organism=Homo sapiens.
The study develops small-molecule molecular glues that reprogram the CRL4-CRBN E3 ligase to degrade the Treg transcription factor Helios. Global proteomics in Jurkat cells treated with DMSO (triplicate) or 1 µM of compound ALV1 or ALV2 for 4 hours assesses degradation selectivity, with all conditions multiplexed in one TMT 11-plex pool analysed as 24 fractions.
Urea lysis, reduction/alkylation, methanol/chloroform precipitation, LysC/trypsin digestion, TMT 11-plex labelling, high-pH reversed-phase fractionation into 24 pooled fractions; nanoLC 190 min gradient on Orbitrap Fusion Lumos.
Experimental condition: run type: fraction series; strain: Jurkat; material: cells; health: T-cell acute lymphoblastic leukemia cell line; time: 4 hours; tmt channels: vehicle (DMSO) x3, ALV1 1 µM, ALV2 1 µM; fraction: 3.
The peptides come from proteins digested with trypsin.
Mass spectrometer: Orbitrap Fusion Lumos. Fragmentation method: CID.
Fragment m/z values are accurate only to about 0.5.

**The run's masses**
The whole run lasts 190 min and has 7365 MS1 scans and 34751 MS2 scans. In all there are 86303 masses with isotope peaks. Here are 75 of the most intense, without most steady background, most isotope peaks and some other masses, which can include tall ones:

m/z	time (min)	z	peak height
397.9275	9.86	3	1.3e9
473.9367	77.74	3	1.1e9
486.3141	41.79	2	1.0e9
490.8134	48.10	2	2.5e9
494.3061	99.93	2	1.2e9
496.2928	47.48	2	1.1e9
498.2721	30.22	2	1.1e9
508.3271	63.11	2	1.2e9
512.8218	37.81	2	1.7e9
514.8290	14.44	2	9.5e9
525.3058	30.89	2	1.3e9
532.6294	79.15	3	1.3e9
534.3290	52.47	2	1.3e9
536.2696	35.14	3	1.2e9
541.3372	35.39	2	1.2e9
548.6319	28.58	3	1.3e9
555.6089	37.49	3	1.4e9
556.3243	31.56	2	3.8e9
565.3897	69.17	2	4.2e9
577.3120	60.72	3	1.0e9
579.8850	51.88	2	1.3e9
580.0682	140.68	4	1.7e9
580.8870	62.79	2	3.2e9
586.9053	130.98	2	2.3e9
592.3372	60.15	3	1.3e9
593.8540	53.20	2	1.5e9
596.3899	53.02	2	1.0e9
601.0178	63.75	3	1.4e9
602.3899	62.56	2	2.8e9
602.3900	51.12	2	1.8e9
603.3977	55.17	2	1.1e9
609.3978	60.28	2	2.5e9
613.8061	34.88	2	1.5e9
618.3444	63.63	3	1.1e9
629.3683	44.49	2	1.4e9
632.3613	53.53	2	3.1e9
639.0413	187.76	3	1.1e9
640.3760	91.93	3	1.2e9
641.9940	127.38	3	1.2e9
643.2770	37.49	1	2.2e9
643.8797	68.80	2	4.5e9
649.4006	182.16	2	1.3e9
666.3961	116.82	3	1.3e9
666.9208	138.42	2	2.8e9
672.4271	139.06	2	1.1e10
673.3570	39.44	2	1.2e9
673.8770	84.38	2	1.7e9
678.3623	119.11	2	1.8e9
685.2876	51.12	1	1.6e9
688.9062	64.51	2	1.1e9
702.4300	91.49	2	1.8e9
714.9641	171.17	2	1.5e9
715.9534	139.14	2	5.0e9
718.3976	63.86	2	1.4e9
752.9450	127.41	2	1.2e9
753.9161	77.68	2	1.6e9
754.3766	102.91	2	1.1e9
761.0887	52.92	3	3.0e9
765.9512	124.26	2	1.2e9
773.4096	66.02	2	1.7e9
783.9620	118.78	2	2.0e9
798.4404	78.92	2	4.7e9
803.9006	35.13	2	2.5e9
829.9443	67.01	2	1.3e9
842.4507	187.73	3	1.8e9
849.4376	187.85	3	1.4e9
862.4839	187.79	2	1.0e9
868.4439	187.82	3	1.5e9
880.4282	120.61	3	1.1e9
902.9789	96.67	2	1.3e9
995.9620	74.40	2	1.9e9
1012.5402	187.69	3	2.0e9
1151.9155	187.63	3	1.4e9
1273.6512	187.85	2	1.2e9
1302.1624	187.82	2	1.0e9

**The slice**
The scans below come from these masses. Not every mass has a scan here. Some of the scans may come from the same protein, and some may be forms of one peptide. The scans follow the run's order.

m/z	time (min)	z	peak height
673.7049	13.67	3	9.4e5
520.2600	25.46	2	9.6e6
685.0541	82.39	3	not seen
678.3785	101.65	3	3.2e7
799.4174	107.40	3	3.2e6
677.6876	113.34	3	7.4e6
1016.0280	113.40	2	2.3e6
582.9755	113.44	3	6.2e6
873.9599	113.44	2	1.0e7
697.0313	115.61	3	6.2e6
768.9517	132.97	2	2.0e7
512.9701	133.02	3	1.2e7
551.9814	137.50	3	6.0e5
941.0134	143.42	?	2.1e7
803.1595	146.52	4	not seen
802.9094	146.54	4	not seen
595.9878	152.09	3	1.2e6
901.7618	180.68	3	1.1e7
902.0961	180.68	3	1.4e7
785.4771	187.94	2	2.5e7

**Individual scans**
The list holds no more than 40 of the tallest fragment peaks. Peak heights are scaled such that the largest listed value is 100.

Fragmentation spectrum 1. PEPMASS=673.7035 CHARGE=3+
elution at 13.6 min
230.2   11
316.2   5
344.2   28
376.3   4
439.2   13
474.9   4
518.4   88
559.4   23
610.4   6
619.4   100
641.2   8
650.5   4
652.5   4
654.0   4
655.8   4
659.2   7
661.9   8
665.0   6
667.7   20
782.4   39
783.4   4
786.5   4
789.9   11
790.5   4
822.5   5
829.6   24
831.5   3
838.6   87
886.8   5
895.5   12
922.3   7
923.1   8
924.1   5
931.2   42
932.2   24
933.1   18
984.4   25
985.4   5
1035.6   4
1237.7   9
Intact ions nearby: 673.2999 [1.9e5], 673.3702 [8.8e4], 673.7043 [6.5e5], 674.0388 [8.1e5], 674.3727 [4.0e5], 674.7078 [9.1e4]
Assigned peaks: 376.3 y1; 790.5 y3; 474.9 y5++; 1035.6 y6; 518.4 y6++; 1237.7 y8; 619.4 y8++; 789.9 y11++; 838.6 y12++; 559.4 y12+++; 344.2 b1; 782.4 b5; 984.4 b7; 822.5 b12++; 610.4 y8-H2O++; 829.6 y12-H2O++; 316.2 a1; 667.7 precursor-H2O+++; 783.4 b5 iso1; 985.4 b7 iso1
Likeliest peptide: [+229.1629]-NPPEN[+0.9840]SDSGTGK[+229.1629]K[+229.1629]
How sure: 99%
Alternative assignments: none

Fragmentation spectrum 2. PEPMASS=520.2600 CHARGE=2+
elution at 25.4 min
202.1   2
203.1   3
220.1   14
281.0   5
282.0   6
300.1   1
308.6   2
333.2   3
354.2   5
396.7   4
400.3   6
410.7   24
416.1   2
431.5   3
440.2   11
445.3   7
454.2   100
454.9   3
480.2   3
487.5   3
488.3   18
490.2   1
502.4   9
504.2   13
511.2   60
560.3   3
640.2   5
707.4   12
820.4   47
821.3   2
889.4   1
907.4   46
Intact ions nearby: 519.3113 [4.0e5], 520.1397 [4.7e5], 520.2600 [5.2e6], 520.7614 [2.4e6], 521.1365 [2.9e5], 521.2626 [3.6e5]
Assigned peaks: 220.1 y2; 333.2 y3; 480.2 y4; 640.2 y5; 400.3 b2; 560.3 b3; 707.4 b4; 820.4 b5; 907.4 b6; 202.1 y2-H2O; 203.1 y2-NH3; 889.4 b6-H2O; 511.2 precursor-H2O++; 821.3 b5 iso1
Likeliest peptide: [+229.1629]-AVC[+57.0215]M[+15.9949]LSN
How sure: 99%
Alternative assignments: none

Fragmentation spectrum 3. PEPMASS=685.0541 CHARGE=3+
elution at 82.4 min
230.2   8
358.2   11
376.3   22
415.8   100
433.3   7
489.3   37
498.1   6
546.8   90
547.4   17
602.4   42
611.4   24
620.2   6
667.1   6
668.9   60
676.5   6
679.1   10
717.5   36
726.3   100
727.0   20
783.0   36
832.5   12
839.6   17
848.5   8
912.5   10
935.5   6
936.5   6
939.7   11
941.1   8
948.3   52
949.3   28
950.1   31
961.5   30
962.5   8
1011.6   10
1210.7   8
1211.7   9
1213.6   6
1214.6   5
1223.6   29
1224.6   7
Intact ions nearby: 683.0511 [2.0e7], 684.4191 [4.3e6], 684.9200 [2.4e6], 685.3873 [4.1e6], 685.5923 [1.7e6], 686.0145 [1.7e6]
Assigned peaks: 376.3 y1; 489.3 y2; 602.4 y3; 717.5 y4; 832.5 y5; 961.5 y6; 1223.6 y8; 415.8 b3++; 546.8 b5++; 611.4 b6++; 668.9 b7++; 726.3 b8++; 783.0 b9++; 839.6 b10++; 358.2 y1-H2O or b2++; 679.1 precursor-H2O+++; 962.5 y6 iso1; 1224.6 y8 iso1
Likeliest peptide: [+229.1629]-K[+229.1629]QDFDEDDILK[+229.1629]
How sure: 99%
Alternative assignments: none

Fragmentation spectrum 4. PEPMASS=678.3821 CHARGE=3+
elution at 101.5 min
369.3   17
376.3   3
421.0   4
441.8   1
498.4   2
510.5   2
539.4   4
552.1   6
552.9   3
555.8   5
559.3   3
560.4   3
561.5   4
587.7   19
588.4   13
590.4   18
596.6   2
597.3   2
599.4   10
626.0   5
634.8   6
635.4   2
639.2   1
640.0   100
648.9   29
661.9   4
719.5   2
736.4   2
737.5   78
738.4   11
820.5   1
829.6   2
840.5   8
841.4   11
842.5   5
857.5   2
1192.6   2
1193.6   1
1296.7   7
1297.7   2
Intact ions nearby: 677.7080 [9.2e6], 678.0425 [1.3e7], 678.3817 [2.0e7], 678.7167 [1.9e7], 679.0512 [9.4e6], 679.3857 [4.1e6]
Assigned peaks: 376.3 y1; 539.4 y2; 737.5 y4; 369.3 y4++; 498.4 b7++; 555.8 b8++; 599.4 b9++; 1296.7 b10; 648.9 b10++; 829.6 b13++; 719.5 y4-H2O; 590.4 b9-H2O++; 640.0 b10-H2O++; 738.4 y4 iso1; 1297.7 b10 iso1
Likeliest peptide: [+229.1629]-HSSLIDIDSVPTYK[+229.1629]
How sure: 99%
Alternative assignments: none

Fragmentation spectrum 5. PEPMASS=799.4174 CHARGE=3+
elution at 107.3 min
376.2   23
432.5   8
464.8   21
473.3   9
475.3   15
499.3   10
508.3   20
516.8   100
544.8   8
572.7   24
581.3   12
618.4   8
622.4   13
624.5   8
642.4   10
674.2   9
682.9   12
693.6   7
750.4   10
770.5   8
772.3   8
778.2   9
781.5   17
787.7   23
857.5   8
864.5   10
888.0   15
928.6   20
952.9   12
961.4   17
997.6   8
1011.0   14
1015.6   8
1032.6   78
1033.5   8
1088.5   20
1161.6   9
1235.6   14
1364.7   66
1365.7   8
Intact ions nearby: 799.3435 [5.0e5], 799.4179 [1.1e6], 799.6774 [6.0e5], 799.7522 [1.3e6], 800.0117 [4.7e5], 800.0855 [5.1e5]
Assigned peaks: 376.2 y1; 475.3 y2; 622.4 y3; 750.4 y4; 864.5 y5; 1032.6 y7; 516.8 y7++; 1161.6 y8; 581.3 y8++; 770.5 y11++; 642.4 b4; 857.5 b6; 928.6 b7; 464.8 b7++; 1088.5 b8; 544.8 b8++; 1235.6 b9; 618.4 b9++; 1364.7 b10; 682.9 b10++; 888.0 b14++; 961.4 b15++; 1011.0 b16++; 1015.6 y7-NH3; 1033.5 y7 iso1; 1365.7 b10 iso1
Likeliest peptide: [+229.1629]-VAEITNAC[+57.0215]FEPANQM[+15.9949]VK[+229.1629]
How sure: 99%
Alternative assignments: none

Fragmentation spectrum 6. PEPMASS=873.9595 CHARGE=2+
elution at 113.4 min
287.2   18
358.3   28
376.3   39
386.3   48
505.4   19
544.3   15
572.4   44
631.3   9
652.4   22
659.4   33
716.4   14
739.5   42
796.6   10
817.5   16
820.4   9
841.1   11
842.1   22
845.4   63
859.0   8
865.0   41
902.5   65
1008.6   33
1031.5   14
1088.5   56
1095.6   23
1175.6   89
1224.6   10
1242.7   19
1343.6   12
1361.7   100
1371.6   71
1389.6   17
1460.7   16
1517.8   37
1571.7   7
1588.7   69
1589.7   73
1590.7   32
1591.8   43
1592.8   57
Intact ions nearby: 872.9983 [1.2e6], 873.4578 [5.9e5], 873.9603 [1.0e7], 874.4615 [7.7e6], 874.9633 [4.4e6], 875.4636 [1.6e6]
Assigned peaks: 376.3 y1; 505.4 y2; 652.4 y3; 739.5 y4; 902.5 y5; 1031.5 y6; 1088.5 y7; 1175.6 y8; 1361.7 y9; 1460.7 y10; 287.2 b1; 386.3 b2; 572.4 b3; 659.4 b4; 716.4 b5; 845.4 b6; 1008.6 b7; 1095.6 b8; 1242.7 b9; 1371.6 b10; 1224.6 b9-H2O; 544.3 a3; 631.3 a4; 817.5 a6; 358.3 a2 or y1-H2O; 1343.6 y9-H2O or a10; 865.0 precursor-H2O++
Likeliest peptide: [+229.1629]-GVWSGEYSFEK[+229.1629]
How sure: 99%
Alternative assignments: none

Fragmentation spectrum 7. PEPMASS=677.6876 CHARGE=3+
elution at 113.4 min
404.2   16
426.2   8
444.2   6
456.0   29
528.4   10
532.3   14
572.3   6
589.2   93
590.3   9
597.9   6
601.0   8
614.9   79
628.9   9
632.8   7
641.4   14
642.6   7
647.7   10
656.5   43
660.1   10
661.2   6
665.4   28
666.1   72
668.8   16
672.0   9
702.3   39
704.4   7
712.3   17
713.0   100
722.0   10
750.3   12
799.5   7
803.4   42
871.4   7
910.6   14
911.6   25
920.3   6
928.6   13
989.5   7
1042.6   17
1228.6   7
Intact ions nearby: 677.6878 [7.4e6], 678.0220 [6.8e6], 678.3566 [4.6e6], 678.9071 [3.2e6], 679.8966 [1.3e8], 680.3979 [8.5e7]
Assigned peaks: 404.2 y3; 532.3 y4; 589.2 y5; 702.3 y6; 803.4 y7; 989.5 y8; 528.4 b3; 641.4 b4; 712.3 b5; 799.5 b6; 928.6 b7; 1042.6 b8; 1228.6 b9; 614.9 b9++; 665.4 b10++; 722.0 b11++; 750.3 b12++; 871.4 b14++; 572.3 y5-NH3; 656.5 b10-H2O++; 713.0 b11-H2O++; 672.0 precursor-H2O+++; 590.3 y5 iso1; 642.6 b4 iso1
Likeliest peptide: [+229.1629]-QGLLASENWTLGQNDR
How sure: 99%
Alternative assignments: none

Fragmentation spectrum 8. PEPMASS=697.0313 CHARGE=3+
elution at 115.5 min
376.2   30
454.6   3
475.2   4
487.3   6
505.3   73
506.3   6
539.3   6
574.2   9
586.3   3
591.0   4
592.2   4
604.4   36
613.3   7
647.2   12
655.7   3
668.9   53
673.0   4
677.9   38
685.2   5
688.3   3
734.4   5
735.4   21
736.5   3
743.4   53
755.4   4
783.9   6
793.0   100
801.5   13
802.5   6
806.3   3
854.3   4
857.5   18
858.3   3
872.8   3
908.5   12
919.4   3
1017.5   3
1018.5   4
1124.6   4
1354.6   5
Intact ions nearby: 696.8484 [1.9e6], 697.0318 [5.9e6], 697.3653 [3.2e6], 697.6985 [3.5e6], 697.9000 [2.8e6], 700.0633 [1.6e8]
Assigned peaks: 376.2 y1; 505.3 y2; 604.4 y3; 735.4 y4; 908.5 b6; 1124.6 b8; 613.3 b9++; 1354.6 b10; 677.9 b10++; 743.4 b11++; 793.0 b12++; 857.5 b13++; 487.3 y2-H2O; 586.3 y3-H2O; 668.9 b10-H2O++; 734.4 b11-H2O++; 783.9 b12-H2O++; 506.3 y2 iso1; 736.5 y4 iso1
Likeliest peptide: [+229.1629]-SIYDTVTDTEMVEK[+229.1629]
How sure: 90%
Alternative assignments: none

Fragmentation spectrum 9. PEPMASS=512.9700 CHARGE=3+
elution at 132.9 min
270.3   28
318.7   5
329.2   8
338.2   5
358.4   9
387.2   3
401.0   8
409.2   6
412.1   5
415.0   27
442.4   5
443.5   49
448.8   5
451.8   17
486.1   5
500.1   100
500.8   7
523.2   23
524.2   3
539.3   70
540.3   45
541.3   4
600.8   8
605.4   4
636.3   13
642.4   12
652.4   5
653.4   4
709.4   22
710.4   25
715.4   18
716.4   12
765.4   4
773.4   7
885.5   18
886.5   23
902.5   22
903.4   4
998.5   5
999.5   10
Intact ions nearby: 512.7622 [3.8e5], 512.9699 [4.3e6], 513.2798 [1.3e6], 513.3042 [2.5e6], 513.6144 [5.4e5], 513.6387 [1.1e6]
Assigned peaks: 329.2 y3; 539.3 y5; 270.3 y5++; 652.4 y6; 709.4 y7; 715.4 b4; 358.4 b4++; 885.5 b6; 443.5 b6++; 998.5 b7; 500.1 b7++
Likeliest peptide: [+229.1629]-DLQEIGIPLGPR
How sure: 99%
Alternative assignments: none

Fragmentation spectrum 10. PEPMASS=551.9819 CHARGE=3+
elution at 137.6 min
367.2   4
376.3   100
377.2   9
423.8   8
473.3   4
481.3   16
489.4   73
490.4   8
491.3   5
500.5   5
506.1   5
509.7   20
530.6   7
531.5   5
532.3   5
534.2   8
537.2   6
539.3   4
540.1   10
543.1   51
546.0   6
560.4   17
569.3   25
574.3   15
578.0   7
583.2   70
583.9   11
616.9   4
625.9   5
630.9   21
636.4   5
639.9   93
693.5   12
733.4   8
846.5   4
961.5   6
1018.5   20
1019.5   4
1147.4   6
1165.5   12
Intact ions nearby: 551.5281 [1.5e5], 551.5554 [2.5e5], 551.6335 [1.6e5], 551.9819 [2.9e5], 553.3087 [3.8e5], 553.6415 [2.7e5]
Assigned peaks: 376.3 y1; 489.4 y2; 636.4 y3; 693.5 y4; 733.4 b4; 846.5 b5; 423.8 b5++; 961.5 b6; 481.3 b6++; 1018.5 b7; 509.7 b7++; 1165.5 b8; 583.2 b8++; 639.9 b9++; 569.3 b3-NH3; 574.3 b8-H2O++; 630.9 b9-H2O++; 546.0 precursor-H2O+++; 377.2 y1 iso1; 490.4 y2 iso1; 1019.5 b7 iso1
Likeliest peptide: [+229.1629]-LQDM[+15.9949]LDGFIK[+229.1629]
How sure: 99%
Alternative assignments: none

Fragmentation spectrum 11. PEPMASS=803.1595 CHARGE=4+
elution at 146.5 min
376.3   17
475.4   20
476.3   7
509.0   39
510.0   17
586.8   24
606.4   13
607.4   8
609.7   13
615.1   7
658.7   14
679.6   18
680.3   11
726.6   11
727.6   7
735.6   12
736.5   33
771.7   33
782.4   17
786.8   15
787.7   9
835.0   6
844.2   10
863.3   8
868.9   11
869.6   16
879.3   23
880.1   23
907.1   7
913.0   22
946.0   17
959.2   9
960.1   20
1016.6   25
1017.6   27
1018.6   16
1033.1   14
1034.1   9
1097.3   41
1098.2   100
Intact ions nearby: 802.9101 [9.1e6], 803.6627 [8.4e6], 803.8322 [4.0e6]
Assigned peaks: 376.3 y1; 475.4 y2; 606.4 y3; 1016.6 y7; 509.0 y7++; 736.5 b11++; 786.8 b12++; 844.2 b13++; 1033.1 b16++; 1097.3 b17++; 835.0 b13-H2O++; 476.3 y2 iso1
Likeliest peptide: [+229.1629]-AYHEQ[+0.9840]LSVAEITNAC[+57.0215]FEPANQMVK[+229.1629]
How sure: 45%
Alternative assignments: [+229.1629]-AYHEQLSVAEITNAC[+57.0215]FEPANQMVK[+229.1629] as its M+1 isotope (25%); [+229.1629]-AYHEQLSVAEITN[+0.9840]AC[+57.0215]FEPANQMVK[+229.1629] (20%)

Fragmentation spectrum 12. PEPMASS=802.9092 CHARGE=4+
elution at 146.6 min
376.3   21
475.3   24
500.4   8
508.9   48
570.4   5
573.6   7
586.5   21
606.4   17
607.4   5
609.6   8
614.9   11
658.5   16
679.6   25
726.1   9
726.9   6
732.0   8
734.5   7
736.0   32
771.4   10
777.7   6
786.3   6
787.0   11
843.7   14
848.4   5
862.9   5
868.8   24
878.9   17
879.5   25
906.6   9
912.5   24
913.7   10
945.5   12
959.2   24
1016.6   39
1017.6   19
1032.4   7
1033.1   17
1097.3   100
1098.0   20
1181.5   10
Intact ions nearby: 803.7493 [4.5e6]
Assigned peaks: 376.3 y1; 475.3 y2; 606.4 y3; 734.5 y4; 848.4 y5; 1016.6 y7; 508.9 y7++; 614.9 b9++; 679.6 b10++; 736.0 b11++; 786.3 b12++; 843.7 b13++; 878.9 b14++; 959.2 b15++; 1032.4 b16++; 1097.3 b17++; 1181.5 b19++; 777.7 b12-H2O++; 607.4 y3 iso1; 1017.6 y7 iso1
Likeliest peptide: [+229.1629]-AYHEQLSVAEITNAC[+57.0215]FEPANQMVK[+229.1629]
How sure: 99%
Alternative assignments: none

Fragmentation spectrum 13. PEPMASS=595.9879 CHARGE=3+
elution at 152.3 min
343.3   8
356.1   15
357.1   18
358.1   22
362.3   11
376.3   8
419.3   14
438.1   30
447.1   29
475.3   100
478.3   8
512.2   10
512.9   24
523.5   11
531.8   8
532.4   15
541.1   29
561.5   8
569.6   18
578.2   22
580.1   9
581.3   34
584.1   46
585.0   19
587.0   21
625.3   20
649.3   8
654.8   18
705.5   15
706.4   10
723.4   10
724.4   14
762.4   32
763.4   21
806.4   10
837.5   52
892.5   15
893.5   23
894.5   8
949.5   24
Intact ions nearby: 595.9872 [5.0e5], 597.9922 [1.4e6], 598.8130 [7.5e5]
Assigned peaks: 478.3 y4; 724.4 y6; 949.5 y8; 475.3 y8++; 343.3 b1; 723.4 b4; 837.5 b5; 531.8 b7++; 581.3 b8++; 654.8 b9++; 806.4 b12++; 705.5 b4-H2O; 625.3 y5 or y10++
Likeliest peptide: [+229.1629]-LPPWNPQVFSSER
How sure: 99%
Alternative assignments: none

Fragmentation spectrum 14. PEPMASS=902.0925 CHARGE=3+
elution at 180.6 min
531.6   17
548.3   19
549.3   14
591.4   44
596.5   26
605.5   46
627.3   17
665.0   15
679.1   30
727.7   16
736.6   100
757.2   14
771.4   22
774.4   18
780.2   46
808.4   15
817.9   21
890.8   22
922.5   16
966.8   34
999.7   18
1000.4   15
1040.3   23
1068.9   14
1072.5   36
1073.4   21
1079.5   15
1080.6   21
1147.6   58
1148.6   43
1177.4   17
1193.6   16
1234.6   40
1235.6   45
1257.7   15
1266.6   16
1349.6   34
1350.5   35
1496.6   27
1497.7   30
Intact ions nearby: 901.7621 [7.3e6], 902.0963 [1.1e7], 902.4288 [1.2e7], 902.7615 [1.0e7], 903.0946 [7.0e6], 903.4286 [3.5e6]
Assigned peaks: 1193.6 y10; 548.3 b3; 808.4 b5; 1079.5 b8; 999.7 b16++; 627.3 b4-H2O; 1266.6 b10-NH3
Likeliest peptide: [+229.1629]-GNFPYLSAFGDLDQN[+0.9840]QDGC[+57.0215]ISR
How sure: 20%
Alternative assignments: [+229.1629]-GNFPYLSAFGDLDQ[+0.9840]NQDGC[+57.0215]ISR (5%); [+229.1629]-GNFPYLSAFGDLDQNQ[+0.9840]DGC[+57.0215]ISR (5%); [+229.1629]-GN[+0.9840]FPYLSAFGDLDQNQDGC[+57.0215]ISR (5%); none of these (65%)
Too few site-determining ions to place the modification firmly.

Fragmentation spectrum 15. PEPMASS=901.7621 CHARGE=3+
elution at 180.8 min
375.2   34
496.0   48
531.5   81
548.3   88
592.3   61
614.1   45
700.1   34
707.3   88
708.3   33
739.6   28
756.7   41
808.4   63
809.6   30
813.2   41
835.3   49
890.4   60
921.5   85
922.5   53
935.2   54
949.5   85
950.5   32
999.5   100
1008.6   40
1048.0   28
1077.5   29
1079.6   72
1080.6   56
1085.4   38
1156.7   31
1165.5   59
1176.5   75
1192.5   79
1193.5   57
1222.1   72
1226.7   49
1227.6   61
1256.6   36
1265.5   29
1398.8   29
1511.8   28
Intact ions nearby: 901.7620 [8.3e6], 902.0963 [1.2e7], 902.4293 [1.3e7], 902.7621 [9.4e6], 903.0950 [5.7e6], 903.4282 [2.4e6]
Assigned peaks: 375.2 y3; 592.3 y5; 707.3 y6; 835.3 y7; 949.5 y8; 1077.5 y9; 1192.5 y10; 739.6 y13++; 813.2 y14++; 548.3 b3; 808.4 b5; 921.5 b6; 1008.6 b7; 1079.6 b8; 1226.7 b9; 1398.8 b11; 700.1 b11++; 1511.8 b12; 756.7 b12++; 935.2 b15++; 1085.4 b18++; 1165.5 b19++; 1265.5 b21++; 708.3 y6 iso1; 809.6 b5 iso1; 922.5 b6 iso1; 950.5 y8 iso1; 1080.6 b8 iso1; 1193.5 y10 iso1
Likeliest peptide: [+229.1629]-GNFPYLSAFGDLDQNQDGC[+57.0215]ISR
How sure: 99%
Alternative assignments: none

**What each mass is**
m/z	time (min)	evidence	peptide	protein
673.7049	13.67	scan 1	[+229.1629]-NPPEN[+0.9840]SDSGTGK[+229.1629]K[+229.1629]	EIF5
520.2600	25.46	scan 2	[+229.1629]-AVC[+57.0215]M[+15.9949]LSN	TUBA1A (or a close relative)
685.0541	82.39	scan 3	[+229.1629]-K[+229.1629]QDFDEDDILK[+229.1629]	EIF5B
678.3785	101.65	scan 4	[+229.1629]-HSSLIDIDSVPTYK[+229.1629]	RASGRP2
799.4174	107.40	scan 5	[+229.1629]-VAEITNAC[+57.0215]FEPANQM[+15.9949]VK[+229.1629]	TUBA1A (or a close relative)
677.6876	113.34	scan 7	[+229.1629]-QGLLASENWTLGQNDR	MYO7B
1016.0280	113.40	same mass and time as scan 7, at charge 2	[+229.1629]-QGLLASENWTLGQNDR	MYO7B
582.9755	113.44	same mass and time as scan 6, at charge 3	[+229.1629]-GVWSGEYSFEK[+229.1629]	MYO7B
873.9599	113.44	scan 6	[+229.1629]-GVWSGEYSFEK[+229.1629]	MYO7B
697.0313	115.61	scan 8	[+229.1629]-SIYDTVTDTEMVEK[+229.1629]	MYO7B
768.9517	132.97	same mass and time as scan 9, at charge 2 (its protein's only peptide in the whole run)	[+229.1629]-DLQEIGIPLGPR	DDHD2 (rests on one peptide)
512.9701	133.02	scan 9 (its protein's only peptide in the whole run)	[+229.1629]-DLQEIGIPLGPR	DDHD2 (rests on one peptide)
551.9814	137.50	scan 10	[+229.1629]-LQDM[+15.9949]LDGFIK[+229.1629]	EIF5
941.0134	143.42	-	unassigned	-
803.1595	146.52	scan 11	[+229.1629]-AYHEQ[+0.9840]LSVAEITNAC[+57.0215]FEPANQMVK[+229.1629] (modification uncertain)	TUBA1A (or a close relative)
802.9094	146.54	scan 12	[+229.1629]-AYHEQLSVAEITNAC[+57.0215]FEPANQMVK[+229.1629]	TUBA1A (or a close relative)
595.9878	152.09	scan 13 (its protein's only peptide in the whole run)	[+229.1629]-LPPWNPQVFSSER	CD6 (rests on one peptide)
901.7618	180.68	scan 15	[+229.1629]-GNFPYLSAFGDLDQNQDGC[+57.0215]ISR	RASGRP2
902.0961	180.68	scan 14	[+229.1629]-GNFPYLSAFGDLDQN[+0.9840]QDGC[+57.0215]ISR (only a guess)	RASGRP2, if the peptide is right
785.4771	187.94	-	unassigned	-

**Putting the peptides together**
- Scans 1 and 10: 2 peptides of Eukaryotic translation initiation factor 5 (EIF5, P55010). These scans cover residues 85-94 and 144-156 of its 431 residues.
- Scans 2, 5, 11 and 12: 3 peptides of Tubulin alpha-1A chain (TUBA1A, Q71U36). These scans cover residues 281-304 and 374-380 of its 451 residues. Each could also come from a close relative.
- Scans 4 and 15: 2 peptides of RAS guanyl-releasing protein 2 (RASGRP2, Q7LDG7). These scans cover residues 115-128 and 456-477 of its 609 residues. Scan 14 may belong here too.
- Scans 6, 7 and 8: 3 peptides of Unconventional myosin-VIIb (MYO7B, Q6PIF6). These scans cover residues 904-917, 1313-1323 and 1535-1550 of its 2116 residues.